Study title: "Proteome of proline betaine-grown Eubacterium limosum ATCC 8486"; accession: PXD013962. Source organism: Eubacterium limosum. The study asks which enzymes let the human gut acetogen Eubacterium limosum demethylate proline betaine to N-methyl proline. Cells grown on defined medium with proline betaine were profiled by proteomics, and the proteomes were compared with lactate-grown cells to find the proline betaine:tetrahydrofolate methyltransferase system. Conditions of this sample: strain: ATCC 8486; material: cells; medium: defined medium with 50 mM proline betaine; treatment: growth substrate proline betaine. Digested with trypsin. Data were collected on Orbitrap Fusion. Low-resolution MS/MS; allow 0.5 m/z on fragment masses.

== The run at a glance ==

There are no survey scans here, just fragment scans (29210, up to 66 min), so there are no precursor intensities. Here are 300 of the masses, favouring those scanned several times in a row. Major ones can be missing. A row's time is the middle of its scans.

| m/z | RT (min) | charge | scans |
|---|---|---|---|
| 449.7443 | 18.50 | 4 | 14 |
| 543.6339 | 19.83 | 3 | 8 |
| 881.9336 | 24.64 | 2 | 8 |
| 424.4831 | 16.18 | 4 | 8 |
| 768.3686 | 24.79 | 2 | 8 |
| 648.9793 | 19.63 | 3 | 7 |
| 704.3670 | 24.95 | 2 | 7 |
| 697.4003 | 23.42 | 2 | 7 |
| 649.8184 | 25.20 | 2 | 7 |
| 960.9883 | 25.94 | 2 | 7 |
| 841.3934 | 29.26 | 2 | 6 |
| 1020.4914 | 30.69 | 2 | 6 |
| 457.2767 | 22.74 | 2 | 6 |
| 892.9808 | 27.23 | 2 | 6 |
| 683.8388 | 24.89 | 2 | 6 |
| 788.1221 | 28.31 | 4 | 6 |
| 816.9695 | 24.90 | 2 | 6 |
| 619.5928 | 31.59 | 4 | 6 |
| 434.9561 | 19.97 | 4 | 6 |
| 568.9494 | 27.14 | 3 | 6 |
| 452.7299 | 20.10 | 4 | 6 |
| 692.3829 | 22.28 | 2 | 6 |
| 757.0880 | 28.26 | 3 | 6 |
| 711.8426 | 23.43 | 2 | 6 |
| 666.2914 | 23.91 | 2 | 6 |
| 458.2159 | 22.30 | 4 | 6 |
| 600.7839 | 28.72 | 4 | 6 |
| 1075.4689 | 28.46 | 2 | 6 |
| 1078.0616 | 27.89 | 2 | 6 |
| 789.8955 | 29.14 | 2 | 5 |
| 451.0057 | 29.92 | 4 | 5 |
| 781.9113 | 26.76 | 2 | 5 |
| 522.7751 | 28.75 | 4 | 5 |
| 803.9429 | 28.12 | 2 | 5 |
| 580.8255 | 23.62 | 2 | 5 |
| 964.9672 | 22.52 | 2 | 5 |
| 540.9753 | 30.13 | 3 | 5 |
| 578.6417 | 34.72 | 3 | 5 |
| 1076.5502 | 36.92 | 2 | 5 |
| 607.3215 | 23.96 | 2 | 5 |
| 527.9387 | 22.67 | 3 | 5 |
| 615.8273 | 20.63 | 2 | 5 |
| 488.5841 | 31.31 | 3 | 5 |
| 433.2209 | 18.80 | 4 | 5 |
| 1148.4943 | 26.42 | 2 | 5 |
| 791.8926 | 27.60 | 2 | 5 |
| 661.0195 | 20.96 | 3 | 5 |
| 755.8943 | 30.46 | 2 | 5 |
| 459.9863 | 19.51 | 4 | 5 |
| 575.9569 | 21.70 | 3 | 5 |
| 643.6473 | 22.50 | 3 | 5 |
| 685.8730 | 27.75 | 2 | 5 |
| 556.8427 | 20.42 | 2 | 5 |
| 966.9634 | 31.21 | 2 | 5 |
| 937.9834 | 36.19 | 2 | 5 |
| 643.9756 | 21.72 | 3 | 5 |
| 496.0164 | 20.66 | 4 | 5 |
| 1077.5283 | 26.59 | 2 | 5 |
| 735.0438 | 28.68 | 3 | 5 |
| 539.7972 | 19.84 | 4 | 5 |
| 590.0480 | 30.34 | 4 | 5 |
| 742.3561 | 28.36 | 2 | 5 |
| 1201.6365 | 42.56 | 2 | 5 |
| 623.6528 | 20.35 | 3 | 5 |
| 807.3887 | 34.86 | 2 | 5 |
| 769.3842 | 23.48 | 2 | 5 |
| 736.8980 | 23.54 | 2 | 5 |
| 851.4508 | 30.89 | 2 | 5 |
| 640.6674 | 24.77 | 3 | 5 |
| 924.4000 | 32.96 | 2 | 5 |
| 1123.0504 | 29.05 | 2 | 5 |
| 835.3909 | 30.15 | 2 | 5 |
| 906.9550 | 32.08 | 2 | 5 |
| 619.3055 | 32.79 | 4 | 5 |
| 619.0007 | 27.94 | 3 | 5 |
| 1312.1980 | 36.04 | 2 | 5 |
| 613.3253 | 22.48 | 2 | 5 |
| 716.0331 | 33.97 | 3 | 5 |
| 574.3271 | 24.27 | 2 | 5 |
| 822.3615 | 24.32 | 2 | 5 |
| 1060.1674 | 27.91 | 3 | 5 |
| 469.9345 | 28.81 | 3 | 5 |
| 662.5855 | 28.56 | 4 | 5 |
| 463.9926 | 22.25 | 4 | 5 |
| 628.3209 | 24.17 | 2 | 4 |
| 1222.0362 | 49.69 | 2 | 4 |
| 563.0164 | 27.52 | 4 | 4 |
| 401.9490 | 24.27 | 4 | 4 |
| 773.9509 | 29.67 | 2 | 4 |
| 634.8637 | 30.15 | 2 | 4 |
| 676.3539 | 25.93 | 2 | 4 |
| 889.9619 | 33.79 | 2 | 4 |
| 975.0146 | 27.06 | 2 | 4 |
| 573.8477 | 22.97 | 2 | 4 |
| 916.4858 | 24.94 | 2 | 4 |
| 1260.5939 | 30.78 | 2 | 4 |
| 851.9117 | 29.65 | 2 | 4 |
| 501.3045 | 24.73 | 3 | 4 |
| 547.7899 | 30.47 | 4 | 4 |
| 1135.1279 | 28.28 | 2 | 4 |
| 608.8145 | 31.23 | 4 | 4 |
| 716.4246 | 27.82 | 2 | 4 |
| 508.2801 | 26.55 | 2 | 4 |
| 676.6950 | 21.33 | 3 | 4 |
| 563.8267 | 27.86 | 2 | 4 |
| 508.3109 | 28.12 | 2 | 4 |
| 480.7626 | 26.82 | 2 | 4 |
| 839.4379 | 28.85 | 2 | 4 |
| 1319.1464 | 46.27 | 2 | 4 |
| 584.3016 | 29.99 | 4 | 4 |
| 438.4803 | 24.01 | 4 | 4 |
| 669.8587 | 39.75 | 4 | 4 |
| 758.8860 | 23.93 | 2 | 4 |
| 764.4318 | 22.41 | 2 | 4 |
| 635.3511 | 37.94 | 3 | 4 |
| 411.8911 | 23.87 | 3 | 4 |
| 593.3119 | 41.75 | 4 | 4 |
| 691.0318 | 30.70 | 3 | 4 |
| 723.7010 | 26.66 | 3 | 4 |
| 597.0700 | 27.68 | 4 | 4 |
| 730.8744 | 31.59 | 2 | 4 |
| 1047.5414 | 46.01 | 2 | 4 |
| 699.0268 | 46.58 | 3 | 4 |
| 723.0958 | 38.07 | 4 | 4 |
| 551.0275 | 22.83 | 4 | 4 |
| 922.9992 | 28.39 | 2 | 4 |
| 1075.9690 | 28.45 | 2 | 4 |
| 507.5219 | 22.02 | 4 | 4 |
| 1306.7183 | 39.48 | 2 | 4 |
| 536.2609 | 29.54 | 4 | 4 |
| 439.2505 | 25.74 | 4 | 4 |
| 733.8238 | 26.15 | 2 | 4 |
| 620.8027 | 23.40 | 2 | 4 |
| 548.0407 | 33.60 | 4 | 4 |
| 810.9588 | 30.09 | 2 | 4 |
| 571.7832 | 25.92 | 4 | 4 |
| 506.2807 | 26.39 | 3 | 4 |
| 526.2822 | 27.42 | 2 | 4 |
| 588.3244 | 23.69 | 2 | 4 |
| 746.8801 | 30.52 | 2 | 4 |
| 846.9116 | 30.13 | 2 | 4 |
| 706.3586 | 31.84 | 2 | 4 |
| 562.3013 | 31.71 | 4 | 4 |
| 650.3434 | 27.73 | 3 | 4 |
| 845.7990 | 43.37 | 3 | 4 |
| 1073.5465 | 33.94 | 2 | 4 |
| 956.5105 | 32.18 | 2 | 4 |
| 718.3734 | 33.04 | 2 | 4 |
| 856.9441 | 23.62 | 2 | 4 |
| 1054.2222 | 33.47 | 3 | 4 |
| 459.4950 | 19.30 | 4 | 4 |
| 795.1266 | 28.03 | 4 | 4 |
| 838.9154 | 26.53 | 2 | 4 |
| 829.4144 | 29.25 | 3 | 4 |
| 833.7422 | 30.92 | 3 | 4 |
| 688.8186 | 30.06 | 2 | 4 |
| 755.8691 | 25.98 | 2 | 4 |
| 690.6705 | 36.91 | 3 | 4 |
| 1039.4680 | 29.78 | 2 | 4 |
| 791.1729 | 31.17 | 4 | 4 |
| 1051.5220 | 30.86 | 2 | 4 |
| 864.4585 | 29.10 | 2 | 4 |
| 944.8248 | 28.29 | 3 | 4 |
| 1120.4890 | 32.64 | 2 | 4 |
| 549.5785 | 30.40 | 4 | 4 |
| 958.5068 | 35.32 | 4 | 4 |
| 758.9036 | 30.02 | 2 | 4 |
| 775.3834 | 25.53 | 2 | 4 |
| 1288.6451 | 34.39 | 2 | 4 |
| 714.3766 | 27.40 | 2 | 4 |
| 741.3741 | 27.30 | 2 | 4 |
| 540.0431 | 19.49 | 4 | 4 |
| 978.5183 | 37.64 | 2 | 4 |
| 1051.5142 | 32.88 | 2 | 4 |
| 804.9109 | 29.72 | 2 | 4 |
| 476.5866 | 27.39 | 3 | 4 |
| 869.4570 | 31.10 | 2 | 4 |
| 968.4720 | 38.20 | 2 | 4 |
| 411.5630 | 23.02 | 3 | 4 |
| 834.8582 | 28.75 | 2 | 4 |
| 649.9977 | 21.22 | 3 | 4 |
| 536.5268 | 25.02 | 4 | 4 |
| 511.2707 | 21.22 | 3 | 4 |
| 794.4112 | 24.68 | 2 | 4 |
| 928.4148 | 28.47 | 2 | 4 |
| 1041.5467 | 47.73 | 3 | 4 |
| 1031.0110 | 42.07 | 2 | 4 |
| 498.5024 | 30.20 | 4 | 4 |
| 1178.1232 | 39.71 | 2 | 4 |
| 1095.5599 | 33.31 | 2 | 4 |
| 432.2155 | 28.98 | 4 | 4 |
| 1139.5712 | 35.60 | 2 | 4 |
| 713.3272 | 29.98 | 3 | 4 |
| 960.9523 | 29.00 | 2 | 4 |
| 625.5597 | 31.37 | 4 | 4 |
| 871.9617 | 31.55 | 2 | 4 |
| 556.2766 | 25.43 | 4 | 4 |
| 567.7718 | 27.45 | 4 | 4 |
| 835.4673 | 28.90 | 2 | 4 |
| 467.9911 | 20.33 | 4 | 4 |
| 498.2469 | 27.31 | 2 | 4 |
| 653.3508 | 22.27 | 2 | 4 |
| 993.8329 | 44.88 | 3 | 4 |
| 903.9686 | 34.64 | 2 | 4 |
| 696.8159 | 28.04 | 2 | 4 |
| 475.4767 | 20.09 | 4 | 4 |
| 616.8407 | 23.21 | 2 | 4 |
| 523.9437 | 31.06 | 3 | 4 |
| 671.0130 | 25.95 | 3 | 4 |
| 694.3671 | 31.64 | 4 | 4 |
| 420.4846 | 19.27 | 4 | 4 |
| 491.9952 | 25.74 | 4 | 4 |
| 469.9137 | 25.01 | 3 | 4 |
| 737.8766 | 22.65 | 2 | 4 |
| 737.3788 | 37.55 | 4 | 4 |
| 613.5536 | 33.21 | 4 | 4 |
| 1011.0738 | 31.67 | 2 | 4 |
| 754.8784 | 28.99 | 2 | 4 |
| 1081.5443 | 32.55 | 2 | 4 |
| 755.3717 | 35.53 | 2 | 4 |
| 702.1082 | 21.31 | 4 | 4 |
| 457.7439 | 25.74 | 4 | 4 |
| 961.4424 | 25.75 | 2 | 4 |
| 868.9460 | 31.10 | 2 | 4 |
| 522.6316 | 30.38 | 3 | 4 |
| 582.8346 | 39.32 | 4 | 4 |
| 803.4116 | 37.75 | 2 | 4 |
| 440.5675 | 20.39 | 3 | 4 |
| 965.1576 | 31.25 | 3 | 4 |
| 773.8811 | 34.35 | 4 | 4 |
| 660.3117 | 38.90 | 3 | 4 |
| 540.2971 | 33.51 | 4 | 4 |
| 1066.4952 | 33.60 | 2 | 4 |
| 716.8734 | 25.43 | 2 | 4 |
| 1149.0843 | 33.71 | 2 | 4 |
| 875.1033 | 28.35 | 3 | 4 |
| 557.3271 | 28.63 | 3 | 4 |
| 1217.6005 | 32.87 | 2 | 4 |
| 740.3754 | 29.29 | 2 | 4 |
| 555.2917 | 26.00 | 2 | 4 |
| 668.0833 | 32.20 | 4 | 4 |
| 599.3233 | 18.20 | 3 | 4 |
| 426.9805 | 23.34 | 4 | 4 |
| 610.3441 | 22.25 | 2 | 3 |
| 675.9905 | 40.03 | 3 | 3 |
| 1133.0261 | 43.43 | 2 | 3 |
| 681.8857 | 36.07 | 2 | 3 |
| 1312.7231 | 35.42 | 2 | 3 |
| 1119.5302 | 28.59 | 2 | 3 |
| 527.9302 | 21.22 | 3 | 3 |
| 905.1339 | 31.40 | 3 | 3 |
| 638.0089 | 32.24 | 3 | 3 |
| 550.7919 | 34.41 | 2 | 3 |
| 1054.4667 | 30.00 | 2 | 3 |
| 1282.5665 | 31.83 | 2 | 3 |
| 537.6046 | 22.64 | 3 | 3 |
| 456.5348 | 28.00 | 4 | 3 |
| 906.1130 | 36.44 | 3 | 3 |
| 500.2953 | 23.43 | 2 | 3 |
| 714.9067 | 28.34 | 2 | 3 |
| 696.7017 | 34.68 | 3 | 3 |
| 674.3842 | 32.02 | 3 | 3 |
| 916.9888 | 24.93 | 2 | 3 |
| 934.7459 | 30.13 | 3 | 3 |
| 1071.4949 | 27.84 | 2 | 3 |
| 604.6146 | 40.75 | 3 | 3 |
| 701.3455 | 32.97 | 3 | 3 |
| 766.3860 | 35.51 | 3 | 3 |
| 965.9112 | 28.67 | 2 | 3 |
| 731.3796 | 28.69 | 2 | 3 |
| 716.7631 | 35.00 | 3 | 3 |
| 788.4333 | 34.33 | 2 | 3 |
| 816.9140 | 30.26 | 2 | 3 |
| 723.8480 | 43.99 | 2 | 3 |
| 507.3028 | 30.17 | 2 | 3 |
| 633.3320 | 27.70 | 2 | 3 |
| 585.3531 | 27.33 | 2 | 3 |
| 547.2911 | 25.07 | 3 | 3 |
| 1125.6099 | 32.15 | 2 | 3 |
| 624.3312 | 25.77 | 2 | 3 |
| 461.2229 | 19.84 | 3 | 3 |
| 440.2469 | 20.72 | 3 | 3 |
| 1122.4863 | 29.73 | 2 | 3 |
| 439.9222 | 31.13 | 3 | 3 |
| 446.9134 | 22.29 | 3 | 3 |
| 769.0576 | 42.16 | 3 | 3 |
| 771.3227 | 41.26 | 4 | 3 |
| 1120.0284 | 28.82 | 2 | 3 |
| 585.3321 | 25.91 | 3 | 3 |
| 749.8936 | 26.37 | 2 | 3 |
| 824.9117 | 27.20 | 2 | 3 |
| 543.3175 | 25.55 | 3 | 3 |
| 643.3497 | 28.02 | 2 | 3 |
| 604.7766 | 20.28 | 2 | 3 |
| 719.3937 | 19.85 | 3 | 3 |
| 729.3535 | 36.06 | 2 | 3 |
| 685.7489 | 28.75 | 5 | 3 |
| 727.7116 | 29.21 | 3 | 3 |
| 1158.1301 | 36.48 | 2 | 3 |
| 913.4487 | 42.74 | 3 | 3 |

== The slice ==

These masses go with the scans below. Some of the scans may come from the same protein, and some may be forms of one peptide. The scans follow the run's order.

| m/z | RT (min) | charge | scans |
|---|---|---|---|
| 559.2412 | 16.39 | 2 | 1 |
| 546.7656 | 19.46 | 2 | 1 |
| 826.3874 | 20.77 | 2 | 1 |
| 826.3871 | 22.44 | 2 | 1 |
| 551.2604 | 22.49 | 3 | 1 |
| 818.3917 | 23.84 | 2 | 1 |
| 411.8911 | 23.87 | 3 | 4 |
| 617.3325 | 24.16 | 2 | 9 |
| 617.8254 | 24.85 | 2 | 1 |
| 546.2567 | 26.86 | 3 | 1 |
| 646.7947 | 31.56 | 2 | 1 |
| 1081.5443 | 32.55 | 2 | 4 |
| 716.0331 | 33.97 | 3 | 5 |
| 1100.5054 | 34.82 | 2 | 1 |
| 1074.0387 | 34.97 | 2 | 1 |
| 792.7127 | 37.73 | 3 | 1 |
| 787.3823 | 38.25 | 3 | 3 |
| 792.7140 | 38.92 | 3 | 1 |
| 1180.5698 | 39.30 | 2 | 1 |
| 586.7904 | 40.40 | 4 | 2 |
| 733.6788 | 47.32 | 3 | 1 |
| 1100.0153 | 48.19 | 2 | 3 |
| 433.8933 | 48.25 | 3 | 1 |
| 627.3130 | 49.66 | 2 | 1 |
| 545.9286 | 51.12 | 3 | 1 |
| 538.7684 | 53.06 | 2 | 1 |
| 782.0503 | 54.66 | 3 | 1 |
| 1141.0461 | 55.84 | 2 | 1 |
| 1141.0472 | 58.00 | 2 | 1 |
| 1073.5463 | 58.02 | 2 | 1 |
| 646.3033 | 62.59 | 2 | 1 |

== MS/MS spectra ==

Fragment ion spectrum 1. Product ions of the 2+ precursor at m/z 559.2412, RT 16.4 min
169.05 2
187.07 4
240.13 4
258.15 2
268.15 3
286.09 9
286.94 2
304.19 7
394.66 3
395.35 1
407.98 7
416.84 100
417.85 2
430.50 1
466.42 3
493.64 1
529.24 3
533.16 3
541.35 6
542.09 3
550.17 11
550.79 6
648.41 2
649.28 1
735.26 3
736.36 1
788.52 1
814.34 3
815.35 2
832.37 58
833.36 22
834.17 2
Explained peaks: {"y2": 304.19, "y4": 533.16, "y5": 648.41, "y6": 735.26, "y7": 832.37, "y7 2+": 416.84, "y8 2+": 466.42, "b2": 187.07, "b3": 286.09, "b2-H2O": 169.05, "b3-H2O": 268.15, "a3": 258.15, "precursor-H2O 2+": 550.17, "y5 isotope": 649.28, "y6 isotope": 736.36, "y7 isotope": 833.36}
ID: EGVPSDNDER (confidence 0.99)
Source protein: Carbon monoxide dehydrogenase (acsE, A0A0U3EME7)

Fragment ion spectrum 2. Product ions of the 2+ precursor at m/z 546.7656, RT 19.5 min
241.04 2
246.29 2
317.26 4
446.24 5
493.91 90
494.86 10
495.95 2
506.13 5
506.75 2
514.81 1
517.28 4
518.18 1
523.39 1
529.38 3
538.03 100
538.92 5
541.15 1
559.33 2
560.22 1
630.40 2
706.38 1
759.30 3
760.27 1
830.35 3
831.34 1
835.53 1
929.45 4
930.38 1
Explained peaks: {"y2": 246.29, "y3": 317.26, "y4": 446.24, "y5": 559.33, "b4-NH3": 517.28, "b6-NH3": 759.30, "b7-NH3": 830.35, "b8-NH3": 929.45, "a4": 506.13, "precursor-H2O 2+": 538.03, "b4-NH3 isotope": 518.18, "b6-NH3 isotope": 760.27, "b7-NH3 isotope": 831.34, "b8-NH3 isotope": 930.38}
ID: QEEM[Oxidation]LEAVK (confidence 0.99)
Source protein: Carbon monoxide dehydrogenase (acsE, A0A0U3EME7)

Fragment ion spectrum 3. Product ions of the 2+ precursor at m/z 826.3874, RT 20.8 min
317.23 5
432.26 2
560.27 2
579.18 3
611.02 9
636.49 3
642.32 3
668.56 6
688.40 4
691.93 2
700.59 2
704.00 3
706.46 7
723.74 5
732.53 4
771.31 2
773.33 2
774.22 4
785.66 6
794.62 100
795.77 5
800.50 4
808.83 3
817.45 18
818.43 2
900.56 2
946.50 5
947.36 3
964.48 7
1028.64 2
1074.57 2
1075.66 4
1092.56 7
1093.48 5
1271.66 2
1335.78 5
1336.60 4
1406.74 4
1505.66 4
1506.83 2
Explained peaks: {"y6": 706.46, "y8": 964.48, "y9": 1092.56, "y10 2+": 611.02, "y12 2+": 732.53, "b4": 432.26, "b5": 560.27, "b6": 688.40, "b9": 1093.48, "b12": 1406.74, "b13": 1505.66, "y9-H2O": 1074.57, "b7-NH3": 800.50, "b13 isotope": 1506.83}
ID: GMQDKQEEM[Oxidation]LEAVK (confidence 0.99)
Source protein: Carbon monoxide dehydrogenase (acsE, A0A0U3EME7)

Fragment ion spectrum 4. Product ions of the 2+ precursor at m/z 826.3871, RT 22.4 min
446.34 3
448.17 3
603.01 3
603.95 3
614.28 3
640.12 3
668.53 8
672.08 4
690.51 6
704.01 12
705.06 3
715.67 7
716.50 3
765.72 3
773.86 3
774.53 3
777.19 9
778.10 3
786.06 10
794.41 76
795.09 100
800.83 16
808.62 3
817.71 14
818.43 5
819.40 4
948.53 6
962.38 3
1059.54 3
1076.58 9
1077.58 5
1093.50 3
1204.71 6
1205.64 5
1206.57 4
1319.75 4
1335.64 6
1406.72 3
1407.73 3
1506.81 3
Explained peaks: {"y4": 446.34, "y6": 690.51, "y8": 948.53, "y9": 1076.58, "y10": 1204.71, "y10 2+": 603.01, "y11": 1319.75, "b4": 448.17, "b8": 962.38, "b9": 1093.50, "b10": 1206.57, "b11": 1335.64, "b12": 1406.72, "b12 2+": 704.01, "y9-NH3": 1059.54, "precursor-H2O 2+": 817.71, "y9 isotope": 1077.58, "y10 isotope": 1205.64, "b12 isotope": 1407.73}
ID: GM[Oxidation]QDKQEEMLEAVK (confidence 0.99)
Source protein: Carbon monoxide dehydrogenase (acsE, A0A0U3EME7)

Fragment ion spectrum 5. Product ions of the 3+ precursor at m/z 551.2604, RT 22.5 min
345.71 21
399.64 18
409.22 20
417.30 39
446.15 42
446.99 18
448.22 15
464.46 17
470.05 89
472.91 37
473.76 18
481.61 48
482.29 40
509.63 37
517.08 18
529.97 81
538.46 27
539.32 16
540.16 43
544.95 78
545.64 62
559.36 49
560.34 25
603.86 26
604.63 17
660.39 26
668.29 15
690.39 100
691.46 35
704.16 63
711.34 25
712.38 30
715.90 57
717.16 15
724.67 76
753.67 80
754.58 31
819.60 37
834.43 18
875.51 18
Explained peaks: {"y4": 446.15, "y5": 559.36, "y6": 690.39, "y6 2+": 345.71, "y7": 819.60, "y11 2+": 660.39, "y12 2+": 724.67, "b7 2+": 417.30, "b8 2+": 481.61, "b10 2+": 603.86, "b11 2+": 668.29, "b13 2+": 753.67, "b6 or b12 2+": 704.16, "precursor-H2O 3+": 545.64, "y6 isotope": 691.46}
ID: GM[Oxidation]QDKQEEMLEAVK (confidence 0.99)
Source protein: Carbon monoxide dehydrogenase (acsE, A0A0U3EME7)

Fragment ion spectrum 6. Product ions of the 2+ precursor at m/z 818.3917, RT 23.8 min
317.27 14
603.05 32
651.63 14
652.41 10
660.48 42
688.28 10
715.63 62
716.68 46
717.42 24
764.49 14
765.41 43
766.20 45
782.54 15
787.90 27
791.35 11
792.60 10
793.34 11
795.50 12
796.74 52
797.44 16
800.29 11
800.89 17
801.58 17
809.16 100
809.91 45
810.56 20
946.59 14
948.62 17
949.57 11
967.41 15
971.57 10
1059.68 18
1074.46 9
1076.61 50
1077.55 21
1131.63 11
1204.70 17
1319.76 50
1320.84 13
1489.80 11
Relative to scan 4, the neutral mass is about 15.99 Da lighter. The peaks in common include scan 4's y8, y9, y10, y10 2+ and y11. Moved by the same mass: that scan's b8 to 946.59, b9 to 1077.55.
Explained peaks: {"y8": 948.62, "y9": 1076.61, "y10": 1204.70, "y10 2+": 603.05, "y11": 1319.76, "b6": 688.28, "b8": 946.59, "b9": 1077.55, "b13": 1489.80, "y7-H2O": 801.58, "y12-H2O 2+": 715.63, "b3 or y3": 317.27, "y11-H2O 2+ or b11-H2O 2+": 651.63, "y11 2+ or b11 2+": 660.48, "precursor-H2O 2+": 809.16, "y8 isotope": 949.57, "y11 isotope": 1320.84}
ID: GMQDKQEEMLEAVK (confidence 0.99)
Source protein: Carbon monoxide dehydrogenase (acsE, A0A0U3EME7)

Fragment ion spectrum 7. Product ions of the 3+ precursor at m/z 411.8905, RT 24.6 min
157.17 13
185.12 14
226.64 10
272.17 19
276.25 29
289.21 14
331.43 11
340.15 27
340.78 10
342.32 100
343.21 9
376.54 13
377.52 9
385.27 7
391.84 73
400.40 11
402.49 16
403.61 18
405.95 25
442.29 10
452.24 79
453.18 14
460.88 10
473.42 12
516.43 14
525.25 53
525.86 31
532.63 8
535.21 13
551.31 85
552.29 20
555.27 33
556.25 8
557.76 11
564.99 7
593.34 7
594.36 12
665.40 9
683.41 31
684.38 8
Explained peaks: {"y2": 289.21, "y3": 452.24, "y3 2+": 226.64, "y4": 551.31, "y4 2+": 276.25, "y5 2+": 340.15, "y8 2+": 460.88, "y9 2+": 525.25, "b2": 185.12, "b4": 385.27, "b5": 442.29, "b6": 555.27, "b7": 683.41, "b7 2+": 342.32, "b8 2+": 391.84, "b9 2+": 473.42, "y2-NH3": 272.17, "y9-H2O 2+": 516.43, "b7-H2O": 665.40, "a2 or y1-H2O": 157.17, "precursor-H2O 3+": 405.95, "y3 isotope": 453.18, "y4 isotope": 552.29, "b6 isotope": 556.25, "b7 isotope": 684.38}
ID: AIEAGIQVYNR (confidence 0.99)
Source protein: Carbon monoxide dehydrogenase (acsE, A0A0U3EME7)

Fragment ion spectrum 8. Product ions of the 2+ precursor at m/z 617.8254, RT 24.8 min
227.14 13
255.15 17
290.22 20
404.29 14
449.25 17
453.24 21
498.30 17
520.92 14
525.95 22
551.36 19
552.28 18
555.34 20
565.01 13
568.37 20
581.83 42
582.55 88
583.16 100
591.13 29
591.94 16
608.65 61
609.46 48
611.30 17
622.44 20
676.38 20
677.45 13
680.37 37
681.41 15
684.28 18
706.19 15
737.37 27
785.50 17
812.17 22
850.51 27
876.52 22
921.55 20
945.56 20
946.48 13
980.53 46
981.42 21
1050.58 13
Explained peaks: {"y2": 290.22, "y3": 453.24, "y4": 552.28, "y5": 680.37, "y7": 850.51, "y8": 921.55, "y9": 1050.58, "y9 2+": 525.95, "y10 2+": 582.55, "b6": 555.34, "b9": 945.56, "precursor-H2O 2+": 608.65, "y5 isotope": 681.41, "b9 isotope": 946.48}
ID: AIEAGIQVYN[Deamidated]R (confidence 0.90) / AIEAGIQ[Deamidated]VYNR (confidence 0.05)
Too few site-determining ions to place the modification firmly.
Source protein: Carbon monoxide dehydrogenase (acsE, A0A0U3EME7)

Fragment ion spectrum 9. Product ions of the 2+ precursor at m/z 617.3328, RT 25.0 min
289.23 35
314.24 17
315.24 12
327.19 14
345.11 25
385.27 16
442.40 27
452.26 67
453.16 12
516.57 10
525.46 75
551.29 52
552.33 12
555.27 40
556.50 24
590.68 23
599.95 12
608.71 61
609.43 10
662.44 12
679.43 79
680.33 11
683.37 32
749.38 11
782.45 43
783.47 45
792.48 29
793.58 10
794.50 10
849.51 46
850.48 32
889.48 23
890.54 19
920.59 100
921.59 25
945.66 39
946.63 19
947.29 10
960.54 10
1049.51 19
Same neutral mass as scan 7, at another charge and at about the same time. The peaks in common include scan 7's b4, b5, b6, b7, y2, y3, y4 and y9 2+.
Explained peaks: {"y2": 289.23, "y3": 452.26, "y4": 551.29, "y5": 679.43, "y6": 792.48, "y7": 849.51, "y8": 920.59, "y9": 1049.51, "y9 2+": 525.46, "b3": 314.24, "b4": 385.27, "b5": 442.40, "b6": 555.27, "b7": 683.37, "b8": 782.45, "b9": 945.66, "y5-NH3": 662.44, "precursor-H2O 2+": 608.71, "y3 isotope": 453.16, "y4 isotope": 552.33, "y5 isotope": 680.33, "y6 isotope": 793.58, "y7 isotope": 850.48, "y8 isotope": 921.59, "b9 isotope": 946.63}
ID: AIEAGIQVYNR (confidence 0.99)
Source protein: Carbon monoxide dehydrogenase (acsE, A0A0U3EME7)

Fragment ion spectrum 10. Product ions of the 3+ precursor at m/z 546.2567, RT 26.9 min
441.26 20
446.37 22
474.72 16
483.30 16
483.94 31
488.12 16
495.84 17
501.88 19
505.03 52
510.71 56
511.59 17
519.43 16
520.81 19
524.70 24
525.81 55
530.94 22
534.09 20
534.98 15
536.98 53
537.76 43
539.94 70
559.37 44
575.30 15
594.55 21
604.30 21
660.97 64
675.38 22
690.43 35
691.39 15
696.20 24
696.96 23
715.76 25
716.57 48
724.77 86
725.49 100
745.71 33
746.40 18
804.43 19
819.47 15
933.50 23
Explained peaks: {"y4": 446.37, "y5": 559.37, "y6": 690.43, "y7": 819.47, "y12 2+": 724.77, "y12 3+": 483.94, "b12 2+": 696.20, "b13 2+": 745.71, "y11 2+ or b11 2+": 660.97, "y6 isotope": 691.39}
ID: GMQDKQ[Deamidated]EEMLEAVK (confidence 0.50) / GMQ[Deamidated]DKQEEMLEAVK (confidence 0.45)
Too few site-determining ions to place the modification firmly.
Source protein: Carbon monoxide dehydrogenase (acsE, A0A0U3EME7)

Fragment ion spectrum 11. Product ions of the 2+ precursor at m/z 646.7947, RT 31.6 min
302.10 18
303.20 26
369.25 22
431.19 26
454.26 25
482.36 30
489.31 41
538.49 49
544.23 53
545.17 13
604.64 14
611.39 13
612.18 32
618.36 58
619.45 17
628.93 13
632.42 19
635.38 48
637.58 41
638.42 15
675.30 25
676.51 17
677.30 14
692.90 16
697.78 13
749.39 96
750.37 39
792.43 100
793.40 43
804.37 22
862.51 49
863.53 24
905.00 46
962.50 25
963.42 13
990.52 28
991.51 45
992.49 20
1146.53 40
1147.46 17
Explained peaks: {"y3": 303.20, "y4": 489.31, "y5": 618.36, "y6": 749.39, "y7": 862.51, "y8": 991.51, "b3": 302.10, "b4": 431.19, "b5": 544.23, "b6": 675.30, "b7": 804.37, "b8": 990.52, "b10": 1146.53, "precursor-H2O 2+": 637.58, "b5 isotope": 545.17, "y5 isotope": 619.45, "y6 isotope": 750.37, "y7 isotope": 863.53, "y8 isotope": 992.49, "b10 isotope": 1147.46}
ID: DGEELMQ[Deamidated]WGVK (confidence 0.99)
Source protein: Carbon monoxide dehydrogenase (acsE, A0A0U3EME7)

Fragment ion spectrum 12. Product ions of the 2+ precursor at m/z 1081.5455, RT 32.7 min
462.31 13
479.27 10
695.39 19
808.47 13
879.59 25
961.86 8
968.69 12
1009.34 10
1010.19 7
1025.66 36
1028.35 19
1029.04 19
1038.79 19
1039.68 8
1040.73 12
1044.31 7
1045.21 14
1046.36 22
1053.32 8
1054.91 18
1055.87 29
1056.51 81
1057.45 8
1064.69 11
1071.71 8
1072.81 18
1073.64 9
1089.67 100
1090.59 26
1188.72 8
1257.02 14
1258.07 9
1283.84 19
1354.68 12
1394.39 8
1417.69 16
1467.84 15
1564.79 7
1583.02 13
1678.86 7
Explained peaks: {"y4": 479.27, "y6": 695.39, "y7": 808.47, "y8": 879.59, "y10": 1089.67, "y11": 1188.72, "y13": 1417.69, "y15": 1678.86, "y17 2+": 968.69, "b11": 1283.84, "b12": 1354.68, "b13": 1467.84, "b14": 1583.02, "y4-NH3": 462.31, "y10-H2O": 1071.71, "b9-NH3": 1056.51, "precursor-H2O 2+": 1072.81, "b9-NH3 isotope": 1057.45, "y10 isotope": 1090.59}
ID: LLQENFDNVPLALDTANM[Oxidation]K (confidence 0.99)
Source protein: Carbon monoxide dehydrogenase (acsE, A0A0U3EME7)

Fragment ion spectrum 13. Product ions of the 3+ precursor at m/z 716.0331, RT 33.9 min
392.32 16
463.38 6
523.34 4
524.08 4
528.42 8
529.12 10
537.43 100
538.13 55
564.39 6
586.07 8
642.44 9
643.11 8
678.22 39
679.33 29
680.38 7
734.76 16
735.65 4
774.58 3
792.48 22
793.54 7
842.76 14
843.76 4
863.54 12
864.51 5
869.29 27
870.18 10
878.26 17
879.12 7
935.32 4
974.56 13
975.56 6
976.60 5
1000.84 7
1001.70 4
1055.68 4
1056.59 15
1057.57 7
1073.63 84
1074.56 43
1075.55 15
Compared with scan 12, this peptide measures about 16.00 Da lighter. Shifted by that mass: that scan's y4 to 463.38, y7 to 792.48, y8 to 863.54.
Explained peaks: {"y3": 392.32, "y4": 463.38, "y5": 564.39, "y7": 792.48, "y8": 863.54, "b8": 974.56, "b10 2+": 586.07, "b11 2+": 642.44, "b12 2+": 678.22, "b13 2+": 734.76, "b15 2+": 842.76, "b16 2+": 878.26, "b16-H2O 2+": 869.29, "y10 2+ or b9 2+": 537.43, "y10-NH3 or b9-NH3": 1056.59, "y10 or b9": 1073.63, "y7 isotope": 793.54, "y8 isotope": 864.51, "b8 isotope": 975.56}
ID: LLQENFDNVPLALDTANMK (confidence 0.99)
Source protein: Carbon monoxide dehydrogenase (acsE, A0A0U3EME7)

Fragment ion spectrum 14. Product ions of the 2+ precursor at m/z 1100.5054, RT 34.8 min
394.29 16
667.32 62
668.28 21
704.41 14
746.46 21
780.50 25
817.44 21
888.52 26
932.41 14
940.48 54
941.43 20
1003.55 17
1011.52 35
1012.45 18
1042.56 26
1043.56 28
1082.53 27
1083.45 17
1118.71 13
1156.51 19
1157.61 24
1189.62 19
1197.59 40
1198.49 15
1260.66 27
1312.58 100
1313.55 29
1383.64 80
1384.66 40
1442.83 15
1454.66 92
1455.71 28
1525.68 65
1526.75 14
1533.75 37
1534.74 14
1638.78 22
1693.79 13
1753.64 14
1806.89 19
Explained peaks: {"y3": 394.29, "y5": 667.32, "y6": 780.50, "y7": 940.48, "y8": 1011.52, "y9": 1082.53, "y10": 1197.59, "y11": 1312.58, "y12": 1383.64, "y13": 1454.66, "y14": 1525.68, "y15": 1638.78, "b7": 746.46, "b8": 817.44, "b9": 888.52, "b10": 1003.55, "b11": 1118.71, "b12": 1189.62, "b13": 1260.66, "b15": 1533.75, "b16": 1693.79, "b17": 1806.89, "y5 isotope": 668.28, "y7 isotope": 941.43, "y8 isotope": 1012.45, "y9 isotope": 1083.45, "y10 isotope": 1198.49, "y11 isotope": 1313.55, "y12 isotope": 1384.66, "y13 isotope": 1455.71, "y14 isotope": 1526.75, "b15 isotope": 1534.74}
ID: IGYLDLAAAN[Deamidated]DAAC[Carbamidomethyl]IC[Carbamidomethyl]LC[Carbamidomethyl]SK (confidence 0.99)
Source protein: Carbon monoxide dehydrogenase (acsE, A0A0U3EME7)

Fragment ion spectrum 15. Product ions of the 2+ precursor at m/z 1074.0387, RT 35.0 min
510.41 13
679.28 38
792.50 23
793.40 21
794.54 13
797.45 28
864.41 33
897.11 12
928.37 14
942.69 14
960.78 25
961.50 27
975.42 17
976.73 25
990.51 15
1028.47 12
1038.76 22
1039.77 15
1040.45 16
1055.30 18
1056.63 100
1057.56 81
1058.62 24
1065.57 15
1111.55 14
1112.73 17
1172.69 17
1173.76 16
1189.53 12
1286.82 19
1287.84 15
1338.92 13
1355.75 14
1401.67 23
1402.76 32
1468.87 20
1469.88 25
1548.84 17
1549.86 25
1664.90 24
Explained peaks: {"y6": 679.28, "y7": 792.50, "y9": 976.73, "y11": 1172.69, "y13": 1402.76, "y14": 1549.86, "y16 2+": 897.11, "b8": 975.42, "b12": 1355.75, "b13": 1468.87, "y10-NH3 or b9-H2O": 1056.63}
ID: LLQENFDN[Deamidated]VPLALDTANMK (confidence 0.45) / LLQEN[Deamidated]FDNVPLALDTANMK (confidence 0.40) / LLQ[Deamidated]ENFDNVPLALDTANMK (confidence 0.10)
Too few site-determining ions to place the modification firmly.
Source protein: Carbon monoxide dehydrogenase (acsE, A0A0U3EME7)

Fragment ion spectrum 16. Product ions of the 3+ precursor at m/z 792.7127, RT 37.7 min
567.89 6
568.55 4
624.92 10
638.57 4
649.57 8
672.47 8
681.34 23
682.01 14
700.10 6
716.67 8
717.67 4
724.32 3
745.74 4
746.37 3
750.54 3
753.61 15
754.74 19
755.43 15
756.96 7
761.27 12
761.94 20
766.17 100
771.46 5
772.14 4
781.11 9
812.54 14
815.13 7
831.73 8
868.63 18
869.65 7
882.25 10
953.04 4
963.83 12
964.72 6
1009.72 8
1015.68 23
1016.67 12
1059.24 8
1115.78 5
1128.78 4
Explained peaks: {"y7": 753.61, "y8": 868.63, "y9": 1015.68, "y10": 1128.78, "b11 2+": 624.92, "b12 2+": 681.34, "b13 2+": 754.74, "b14 2+": 812.54, "b18 2+": 1009.72, "b19 2+": 1059.24, "b20 2+": 1115.78, "b12-H2O 2+": 672.47, "y8 isotope": 869.65, "y9 isotope": 1016.67}
ID: GMEHGM[Oxidation]EPTDM[Oxidation]LFDPLALVIK (confidence 0.70) / GM[Oxidation]EHGMEPTDM[Oxidation]LFDPLALVIK (confidence 0.20) / GM[Oxidation]EHGM[Oxidation]EPTDMLFDPLALVIK (confidence 0.05)
Too few site-determining ions to place the modification firmly.
Source protein: Carbon monoxide dehydrogenase (acsE, A0A0U3EME7)

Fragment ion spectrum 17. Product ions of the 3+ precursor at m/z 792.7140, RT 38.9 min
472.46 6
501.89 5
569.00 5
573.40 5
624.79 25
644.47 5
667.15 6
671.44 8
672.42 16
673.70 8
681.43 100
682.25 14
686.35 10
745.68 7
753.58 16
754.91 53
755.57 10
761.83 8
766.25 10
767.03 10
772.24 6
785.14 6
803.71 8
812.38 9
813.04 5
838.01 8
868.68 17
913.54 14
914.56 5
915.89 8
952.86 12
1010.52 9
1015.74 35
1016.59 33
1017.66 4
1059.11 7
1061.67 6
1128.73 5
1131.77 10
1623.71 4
Explained peaks: {"y4": 472.46, "y7": 753.58, "y8": 868.68, "y9": 1015.74, "y10": 1128.73, "b9 2+": 501.89, "b11 2+": 624.79, "b12 2+": 681.43, "b13 2+": 754.91, "b14": 1623.71, "b14 2+": 812.38, "b17 2+": 952.86, "b19 2+": 1059.11, "b12-H2O 2+": 672.42}
ID: GM[Oxidation]EHGM[Oxidation]EPTDMLFDPLALVIK (confidence 0.35) / GMEHGM[Oxidation]EPTDM[Oxidation]LFDPLALVIK (confidence 0.30) / GM[Oxidation]EHGMEPTDM[Oxidation]LFDPLALVIK (confidence 0.25)
Too few site-determining ions to place the modification firmly.
Source protein: Carbon monoxide dehydrogenase (acsE, A0A0U3EME7)

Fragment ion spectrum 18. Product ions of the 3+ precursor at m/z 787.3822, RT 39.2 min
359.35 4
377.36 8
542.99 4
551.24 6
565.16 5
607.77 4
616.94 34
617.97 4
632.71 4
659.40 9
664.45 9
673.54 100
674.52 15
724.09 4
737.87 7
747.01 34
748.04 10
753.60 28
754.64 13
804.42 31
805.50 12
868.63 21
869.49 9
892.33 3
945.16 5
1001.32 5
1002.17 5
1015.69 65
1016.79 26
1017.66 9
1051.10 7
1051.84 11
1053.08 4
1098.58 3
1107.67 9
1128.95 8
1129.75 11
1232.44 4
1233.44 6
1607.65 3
Explained peaks: {"y3": 359.35, "y7": 753.60, "y7 2+": 377.36, "y8": 868.63, "y9": 1015.69, "y10": 1128.95, "y10 2+": 565.16, "b6": 659.40, "b10 2+": 551.24, "b11": 1232.44, "b11 2+": 616.94, "b12 2+": 673.54, "b13 2+": 747.01, "b14": 1607.65, "b14 2+": 804.42, "b19 2+": 1051.10, "b20 2+": 1107.67, "b11-H2O 2+": 607.77, "b12-H2O 2+": 664.45, "b13-H2O 2+": 737.87, "b20-H2O 2+": 1098.58, "y7 isotope": 754.64, "y8 isotope": 869.49, "y9 isotope": 1016.79}
ID: GMEHGM[Oxidation]EPTDMLFDPLALVIK (confidence 0.65) / GM[Oxidation]EHGMEPTDMLFDPLALVIK (confidence 0.25)
Too few site-determining ions to place the modification firmly.
Source protein: Carbon monoxide dehydrogenase (acsE, A0A0U3EME7)

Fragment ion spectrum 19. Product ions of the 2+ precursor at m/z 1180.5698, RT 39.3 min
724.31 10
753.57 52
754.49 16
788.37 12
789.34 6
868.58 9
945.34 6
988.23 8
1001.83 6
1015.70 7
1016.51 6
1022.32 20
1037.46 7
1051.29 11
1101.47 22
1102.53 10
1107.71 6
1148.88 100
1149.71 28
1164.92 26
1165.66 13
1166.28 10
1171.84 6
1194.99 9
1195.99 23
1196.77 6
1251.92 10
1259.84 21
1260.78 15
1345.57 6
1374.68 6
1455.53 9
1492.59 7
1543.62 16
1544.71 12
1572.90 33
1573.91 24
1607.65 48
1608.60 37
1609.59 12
Explained peaks: {"y7": 753.57, "y8": 868.58, "y9": 1015.70, "y11": 1259.84, "y12": 1374.68, "y14": 1572.90, "y18 2+": 1022.32, "b7": 788.37, "b10": 1101.47, "b12": 1345.57, "b13": 1492.59, "b14": 1607.65, "b19 2+": 1051.29, "b20 2+": 1107.71, "precursor-H2O 2+": 1171.84, "y7 isotope": 754.49, "b7 isotope": 789.34, "b10 isotope": 1102.53, "y11 isotope": 1260.78, "y14 isotope": 1573.91, "b14 isotope": 1608.60}
ID: GMEHGM[Oxidation]EPTDMLFDPLALVIK (confidence 0.80) / GM[Oxidation]EHGMEPTDMLFDPLALVIK (confidence 0.20)
Too few site-determining ions to place the modification firmly.
Source protein: Carbon monoxide dehydrogenase (acsE, A0A0U3EME7)

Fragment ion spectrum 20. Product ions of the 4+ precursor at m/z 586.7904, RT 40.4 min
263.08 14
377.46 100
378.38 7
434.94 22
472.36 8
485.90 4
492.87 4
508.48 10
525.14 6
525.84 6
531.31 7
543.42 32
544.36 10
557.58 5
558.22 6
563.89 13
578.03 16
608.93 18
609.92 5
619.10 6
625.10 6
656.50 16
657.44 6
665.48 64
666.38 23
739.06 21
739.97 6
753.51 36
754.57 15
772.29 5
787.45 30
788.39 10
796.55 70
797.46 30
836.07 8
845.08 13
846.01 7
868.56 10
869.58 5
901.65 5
Explained peaks: {"y4": 472.36, "y5": 543.42, "y6": 656.50, "y7": 753.51, "y7 2+": 377.46, "y8": 868.56, "y8 2+": 434.94, "y9 2+": 508.48, "b7": 772.29, "b9 2+": 485.90, "b11 2+": 608.93, "b12 2+": 665.48, "b14 2+": 796.55, "b15 2+": 845.08, "b16 2+": 901.65, "b15-H2O 2+": 836.07, "y5 isotope": 544.36, "y6 isotope": 657.44, "y7 isotope": 754.57, "y8 isotope": 869.58}
ID: GMEHGMEPTDMLFDPLALVIK (confidence 0.99)
Source protein: Carbon monoxide dehydrogenase (acsE, A0A0U3EME7)

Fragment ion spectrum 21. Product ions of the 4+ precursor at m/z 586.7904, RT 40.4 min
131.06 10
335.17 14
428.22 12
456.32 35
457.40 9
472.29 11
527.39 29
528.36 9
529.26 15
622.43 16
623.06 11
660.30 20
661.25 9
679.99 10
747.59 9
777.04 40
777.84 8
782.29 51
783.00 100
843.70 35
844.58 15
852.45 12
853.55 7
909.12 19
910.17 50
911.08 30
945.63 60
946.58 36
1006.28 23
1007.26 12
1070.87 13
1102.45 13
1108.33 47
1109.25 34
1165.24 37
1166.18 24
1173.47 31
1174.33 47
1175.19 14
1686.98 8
Explained peaks: {"y2 2+": 131.06, "y4": 472.29, "y17 2+": 945.63}
ID: GMEHGMEPTDMLFDPLALVIK (confidence 0.60)
Source protein: Carbon monoxide dehydrogenase (acsE, A0A0U3EME7), if the peptide is right

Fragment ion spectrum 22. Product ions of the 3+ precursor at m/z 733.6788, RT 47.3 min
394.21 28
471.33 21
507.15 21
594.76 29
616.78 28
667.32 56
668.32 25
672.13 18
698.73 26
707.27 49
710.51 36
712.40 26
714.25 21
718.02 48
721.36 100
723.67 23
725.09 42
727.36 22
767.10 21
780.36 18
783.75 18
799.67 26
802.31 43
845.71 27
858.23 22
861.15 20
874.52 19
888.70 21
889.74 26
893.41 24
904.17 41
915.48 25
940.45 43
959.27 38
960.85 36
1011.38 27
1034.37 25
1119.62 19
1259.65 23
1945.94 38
Compared with scan 14, the neutral mass is about 0.98 Da lighter. Shared peaks include scan 14's b9, y3, y5, y6, y7 and y8.
Explained peaks: {"y3": 394.21, "y4": 507.15, "y5": 667.32, "y6": 780.36, "y7": 940.45, "y8": 1011.38, "y13 2+": 727.36, "b9": 888.70, "b12 2+": 594.76, "b13": 1259.65, "b14 2+": 710.51, "b15 2+": 767.10, "y5 isotope": 668.32}
ID: IGYLDLAAANDAAC[Carbamidomethyl]IC[Carbamidomethyl]LC[Carbamidomethyl]SK (confidence 0.90)
Source protein: Carbon monoxide dehydrogenase (acsE, A0A0U3EME7)

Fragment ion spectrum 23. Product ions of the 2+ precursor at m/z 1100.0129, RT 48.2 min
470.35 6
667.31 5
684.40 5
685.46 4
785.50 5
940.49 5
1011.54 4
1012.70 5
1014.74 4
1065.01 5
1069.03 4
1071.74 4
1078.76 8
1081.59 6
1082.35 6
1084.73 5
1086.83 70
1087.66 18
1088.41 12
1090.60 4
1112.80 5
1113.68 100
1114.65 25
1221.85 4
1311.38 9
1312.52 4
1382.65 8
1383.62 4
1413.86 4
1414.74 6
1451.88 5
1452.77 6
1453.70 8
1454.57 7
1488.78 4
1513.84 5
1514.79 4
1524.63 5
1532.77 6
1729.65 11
Same neutral mass as scan 22, at another charge. Recurring here: that scan's y5, y7 and y8.
Explained peaks: {"y5": 667.31, "y7": 940.49, "y8": 1011.54, "y11": 1311.38, "y12": 1382.65, "y13": 1453.70, "y14": 1524.63, "b15": 1532.77, "y11 isotope": 1312.52, "y12 isotope": 1383.62, "y13 isotope": 1454.57}
ID: IGYLDLAAANDAAC[Carbamidomethyl]IC[Carbamidomethyl]LC[Carbamidomethyl]SK (confidence 0.90)
Source protein: Carbon monoxide dehydrogenase (acsE, A0A0U3EME7)

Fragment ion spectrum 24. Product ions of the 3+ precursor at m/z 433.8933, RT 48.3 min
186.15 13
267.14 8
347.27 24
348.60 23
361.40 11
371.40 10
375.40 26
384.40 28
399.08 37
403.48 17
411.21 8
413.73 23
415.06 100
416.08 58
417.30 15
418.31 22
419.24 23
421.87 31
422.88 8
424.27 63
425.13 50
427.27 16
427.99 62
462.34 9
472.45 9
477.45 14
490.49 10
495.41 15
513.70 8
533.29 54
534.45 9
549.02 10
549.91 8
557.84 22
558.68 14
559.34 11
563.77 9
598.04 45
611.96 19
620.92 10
Explained peaks: {"y3": 347.27, "y4": 418.31, "y5": 533.29, "y8 2+": 403.48, "y11 2+": 557.84, "y12 3+": 415.06, "b2": 186.15, "b5": 495.41, "b8 2+": 384.40, "b8-H2O 2+": 375.40, "b10 2+ or b5-H2O": 477.45, "precursor-H2O 3+": 427.99, "y5 isotope": 534.45}
ID: GKPLVNSADAGDR (confidence 0.99)
Source protein: Carbon monoxide dehydrogenase (acsE, A0A0U3EME7)

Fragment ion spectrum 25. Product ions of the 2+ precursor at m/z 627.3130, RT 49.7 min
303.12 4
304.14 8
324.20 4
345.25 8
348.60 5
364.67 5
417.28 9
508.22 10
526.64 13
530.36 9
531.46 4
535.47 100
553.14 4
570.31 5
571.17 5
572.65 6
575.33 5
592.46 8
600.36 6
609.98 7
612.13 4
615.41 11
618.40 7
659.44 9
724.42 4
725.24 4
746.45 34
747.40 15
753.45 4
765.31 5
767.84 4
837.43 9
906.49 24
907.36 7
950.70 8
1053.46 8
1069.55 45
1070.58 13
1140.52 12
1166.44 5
Explained peaks: {"y2": 304.14, "y3": 417.28, "y4": 530.36, "y5": 659.44, "y6": 746.45, "y7": 906.49, "y8": 1069.55, "y8 2+": 535.47, "y9": 1140.52, "b4": 508.22, "b6": 724.42, "b7": 837.43, "b8": 950.70, "precursor-H2O 2+": 618.40, "y4 isotope": 531.46, "y6 isotope": 747.40, "y7 isotope": 907.36, "y8 isotope": 1070.58}
ID: IAYC[Carbamidomethyl]SELLER (confidence 0.99)
Source protein: Carbon monoxide dehydrogenase (acsE, A0A0U3EME7)

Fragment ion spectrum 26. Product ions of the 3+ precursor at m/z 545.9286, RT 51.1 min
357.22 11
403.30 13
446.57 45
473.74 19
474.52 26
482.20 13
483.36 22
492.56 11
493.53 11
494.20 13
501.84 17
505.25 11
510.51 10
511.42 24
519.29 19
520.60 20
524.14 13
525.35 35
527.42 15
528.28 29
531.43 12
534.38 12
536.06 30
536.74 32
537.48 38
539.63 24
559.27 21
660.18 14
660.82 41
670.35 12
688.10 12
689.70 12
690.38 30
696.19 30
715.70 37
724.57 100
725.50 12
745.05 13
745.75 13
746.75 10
Relative to scan 5, this peptide measures about 16.00 Da lighter. Shared peaks include that scan's y5, y6 and y12 2+. Shifted by that mass, divided by the ion's charge: scan 5's b8 2+ to 473.74.
Explained peaks: {"y5": 559.27, "y6": 690.38, "y12 2+": 724.57, "b8 2+": 473.74, "b12 2+": 696.19, "b6-H2O": 670.35}
ID: GMQDKQEEMLEAVK (confidence 0.99)
Source protein: Carbon monoxide dehydrogenase (acsE, A0A0U3EME7)

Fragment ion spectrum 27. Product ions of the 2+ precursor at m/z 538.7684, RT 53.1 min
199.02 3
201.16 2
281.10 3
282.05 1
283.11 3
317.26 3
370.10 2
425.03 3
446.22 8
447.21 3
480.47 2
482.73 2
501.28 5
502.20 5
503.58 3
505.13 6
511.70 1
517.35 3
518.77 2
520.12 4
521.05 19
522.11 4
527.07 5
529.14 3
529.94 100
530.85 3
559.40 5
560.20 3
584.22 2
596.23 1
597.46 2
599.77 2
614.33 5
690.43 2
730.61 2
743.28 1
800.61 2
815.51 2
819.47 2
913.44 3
Compared with scan 2, this peptide measures about 15.99 Da lighter. Recurring here: that scan's y3, y4 and y5.
Explained peaks: {"y3": 317.26, "y4": 446.22, "y5": 559.40, "y6": 690.43, "b3-NH3": 370.10, "b4-NH3": 501.28, "b5-NH3": 614.33, "b8-NH3": 913.44, "precursor-H2O 2+": 529.94, "y4 isotope": 447.21}
ID: QEEMLEAVK (confidence 0.99)
Source protein: Carbon monoxide dehydrogenase (acsE, A0A0U3EME7)

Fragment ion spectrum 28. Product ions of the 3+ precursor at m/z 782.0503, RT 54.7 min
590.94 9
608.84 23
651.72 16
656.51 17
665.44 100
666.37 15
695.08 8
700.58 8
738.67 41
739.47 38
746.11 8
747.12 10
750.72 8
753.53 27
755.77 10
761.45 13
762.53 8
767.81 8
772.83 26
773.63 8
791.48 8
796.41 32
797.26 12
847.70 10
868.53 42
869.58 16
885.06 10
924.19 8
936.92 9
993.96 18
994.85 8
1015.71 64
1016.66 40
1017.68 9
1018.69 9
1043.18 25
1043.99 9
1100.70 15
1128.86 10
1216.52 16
Same neutral mass as scan 20, at another charge, but 14 min later. Shared peaks include scan 20's b11 2+, b12 2+, b14 2+, y6, y7 and y8.
Explained peaks: {"y6": 656.51, "y7": 753.53, "y8": 868.53, "y9": 1015.71, "y10": 1128.86, "y13 2+": 738.67, "b11": 1216.52, "b11 2+": 608.84, "b12 2+": 665.44, "b14 2+": 796.41, "b19 2+": 1043.18, "y8 isotope": 869.58, "y9 isotope": 1016.66}
ID: GMEHGMEPTDMLFDPLALVIK (confidence 0.90)
Source protein: Carbon monoxide dehydrogenase (acsE, A0A0U3EME7)

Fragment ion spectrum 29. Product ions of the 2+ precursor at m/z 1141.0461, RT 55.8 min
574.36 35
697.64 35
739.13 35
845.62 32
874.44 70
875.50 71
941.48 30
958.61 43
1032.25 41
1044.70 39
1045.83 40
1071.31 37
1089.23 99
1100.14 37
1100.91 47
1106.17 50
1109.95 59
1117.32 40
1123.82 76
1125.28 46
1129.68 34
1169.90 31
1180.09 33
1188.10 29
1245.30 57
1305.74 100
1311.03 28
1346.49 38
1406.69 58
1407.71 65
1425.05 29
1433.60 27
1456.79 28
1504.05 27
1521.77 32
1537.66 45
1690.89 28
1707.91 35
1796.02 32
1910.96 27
Explained peaks: {"y6": 574.36, "y9": 874.44, "y11": 1044.70, "y13": 1305.74, "y14": 1406.69, "y17 2+": 845.62, "b8": 875.50, "b13": 1407.71, "b16": 1707.91, "b9-H2O": 958.61, "b16-NH3": 1690.89}
ID: MITDMGLLTTC[Carbamidomethyl]GLSNVSN[Deamidated]GAPK (confidence 0.80)
Source protein: Carbon monoxide dehydrogenase (acsE, A0A0U3EME7), if the peptide is right

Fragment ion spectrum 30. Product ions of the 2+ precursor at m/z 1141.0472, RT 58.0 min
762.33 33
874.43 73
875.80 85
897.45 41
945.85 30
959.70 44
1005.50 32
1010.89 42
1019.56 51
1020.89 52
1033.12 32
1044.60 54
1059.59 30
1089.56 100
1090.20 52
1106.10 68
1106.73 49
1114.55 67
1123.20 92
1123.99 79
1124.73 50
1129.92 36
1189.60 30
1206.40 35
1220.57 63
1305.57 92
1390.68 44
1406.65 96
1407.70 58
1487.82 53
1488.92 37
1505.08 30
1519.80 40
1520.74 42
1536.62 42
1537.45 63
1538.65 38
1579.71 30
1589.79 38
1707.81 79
Explained peaks: {"y9": 874.43, "y11": 1044.60, "y13": 1305.57, "y14": 1406.65, "y15": 1519.80, "b7": 762.33, "b16": 1707.81, "y15 isotope": 1520.74}
ID: MITDMGLLTTC[Carbamidomethyl]GLSNVSN[Deamidated]GAPK (confidence 0.85)
Source protein: Carbon monoxide dehydrogenase (acsE, A0A0U3EME7)

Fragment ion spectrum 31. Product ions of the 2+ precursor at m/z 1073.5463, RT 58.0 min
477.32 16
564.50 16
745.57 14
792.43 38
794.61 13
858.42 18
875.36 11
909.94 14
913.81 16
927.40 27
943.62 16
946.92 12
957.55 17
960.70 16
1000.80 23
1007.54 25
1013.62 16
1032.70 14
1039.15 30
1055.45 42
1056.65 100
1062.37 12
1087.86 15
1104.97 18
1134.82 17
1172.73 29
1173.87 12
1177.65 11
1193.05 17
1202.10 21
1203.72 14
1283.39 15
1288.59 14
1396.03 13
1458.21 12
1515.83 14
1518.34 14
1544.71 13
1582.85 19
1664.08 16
Compared with scan 12, this peptide measures about 16.00 Da lighter. Shared peaks include scan 12's b14. Shifted by that mass, divided by the ion's charge: that scan's y7 to 792.43, y11 to 1172.73, y17 2+ to 960.70.
Explained peaks: {"y5": 564.50, "y7": 792.43, "y11": 1172.73, "y17 2+": 960.70, "b6": 745.57, "b14": 1582.85, "b8-NH3": 957.55, "b9-H2O": 1055.45, "b9-NH3 or y10-NH3": 1056.65, "y11 isotope": 1173.87}
ID: LLQENFDNVPLALDTANMK (confidence 0.90)
Source protein: Carbon monoxide dehydrogenase (acsE, A0A0U3EME7)

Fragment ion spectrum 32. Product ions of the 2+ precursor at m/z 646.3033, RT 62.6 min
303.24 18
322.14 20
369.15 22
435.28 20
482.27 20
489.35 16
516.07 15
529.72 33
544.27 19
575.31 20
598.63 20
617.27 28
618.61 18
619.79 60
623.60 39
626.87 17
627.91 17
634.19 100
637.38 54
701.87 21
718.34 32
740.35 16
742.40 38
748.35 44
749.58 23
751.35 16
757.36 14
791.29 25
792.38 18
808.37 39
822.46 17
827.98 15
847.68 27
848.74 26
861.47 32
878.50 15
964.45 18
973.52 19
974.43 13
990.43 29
Compared with scan 11, this peptide measures about 0.98 Da lighter. Recurring here: scan 11's b5, y3 and y4.
Explained peaks: {"y3": 303.24, "y4": 489.35, "y5": 617.27, "y6": 748.35, "y7": 861.47, "y8": 990.43, "b5": 544.27, "precursor-H2O 2+": 637.38}
ID: DGEELMQWGVK (confidence 0.99)
Source protein: Carbon monoxide dehydrogenase (acsE, A0A0U3EME7)

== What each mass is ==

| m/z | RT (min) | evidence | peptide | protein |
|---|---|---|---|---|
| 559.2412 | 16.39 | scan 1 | EGVPSDNDER | acsE |
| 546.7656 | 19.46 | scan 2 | QEEM[Oxidation]LEAVK | acsE |
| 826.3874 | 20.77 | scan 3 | GMQDKQEEM[Oxidation]LEAVK | acsE |
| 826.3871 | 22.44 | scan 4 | GM[Oxidation]QDKQEEMLEAVK | acsE |
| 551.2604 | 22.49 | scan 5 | GM[Oxidation]QDKQEEMLEAVK | acsE |
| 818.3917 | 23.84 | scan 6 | GMQDKQEEMLEAVK | acsE |
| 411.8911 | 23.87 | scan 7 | AIEAGIQVYNR | acsE |
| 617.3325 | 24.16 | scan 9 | AIEAGIQVYNR | acsE |
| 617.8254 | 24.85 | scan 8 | AIEAGIQVYN[Deamidated]R (site uncertain) | acsE |
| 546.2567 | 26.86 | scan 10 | GMQDKQ[Deamidated]EEMLEAVK (site uncertain) | acsE |
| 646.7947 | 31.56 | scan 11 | DGEELMQ[Deamidated]WGVK | acsE |
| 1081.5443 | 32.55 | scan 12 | LLQENFDNVPLALDTANM[Oxidation]K | acsE |
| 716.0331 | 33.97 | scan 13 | LLQENFDNVPLALDTANMK | acsE |
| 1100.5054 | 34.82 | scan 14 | IGYLDLAAAN[Deamidated]DAAC[Carbamidomethyl]IC[Carbamidomethyl]LC[Carbamidomethyl]SK | acsE |
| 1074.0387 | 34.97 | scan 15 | LLQENFDN[Deamidated]VPLALDTANMK (site uncertain) | acsE |
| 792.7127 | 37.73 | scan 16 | GMEHGM[Oxidation]EPTDM[Oxidation]LFDPLALVIK (site uncertain) | acsE |
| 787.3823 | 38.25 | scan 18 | GMEHGM[Oxidation]EPTDMLFDPLALVIK (site uncertain) | acsE |
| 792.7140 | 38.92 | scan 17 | GM[Oxidation]EHGM[Oxidation]EPTDMLFDPLALVIK (site uncertain) | acsE |
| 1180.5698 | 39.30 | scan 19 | GMEHGM[Oxidation]EPTDMLFDPLALVIK (site uncertain) | acsE |
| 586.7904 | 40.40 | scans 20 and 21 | GMEHGMEPTDMLFDPLALVIK | acsE |
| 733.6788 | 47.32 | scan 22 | IGYLDLAAANDAAC[Carbamidomethyl]IC[Carbamidomethyl]LC[Carbamidomethyl]SK | acsE |
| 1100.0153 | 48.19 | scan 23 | IGYLDLAAANDAAC[Carbamidomethyl]IC[Carbamidomethyl]LC[Carbamidomethyl]SK | acsE |
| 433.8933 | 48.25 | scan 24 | GKPLVNSADAGDR | acsE |
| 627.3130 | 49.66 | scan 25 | IAYC[Carbamidomethyl]SELLER | acsE |
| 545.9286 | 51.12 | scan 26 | GMQDKQEEMLEAVK | acsE |
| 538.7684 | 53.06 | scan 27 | QEEMLEAVK | acsE |
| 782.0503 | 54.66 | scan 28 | GMEHGMEPTDMLFDPLALVIK | acsE |
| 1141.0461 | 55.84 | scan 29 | MITDMGLLTTC[Carbamidomethyl]GLSNVSN[Deamidated]GAPK (uncertain) | acsE, if the peptide is right |
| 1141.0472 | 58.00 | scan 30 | MITDMGLLTTC[Carbamidomethyl]GLSNVSN[Deamidated]GAPK | acsE |
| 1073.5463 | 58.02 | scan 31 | LLQENFDNVPLALDTANMK | acsE |
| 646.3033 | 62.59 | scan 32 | DGEELMQWGVK | acsE |

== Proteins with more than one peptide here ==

- Scans 1, 2, 3, 4, 5, 6, 7, 8, 9, 10, 11, 12, 13, 14, 15, 16, 17, 18, 19, 20, 22, 23, 24, 25, 26, 27, 28, 30, 31 and 32: 11 peptides of Carbon monoxide dehydrogenase (acsE, A0A0U3EME7). These scans cover residues 55-95 and 98-207 of its 261 residues. Scans 21 and 29 may belong here too.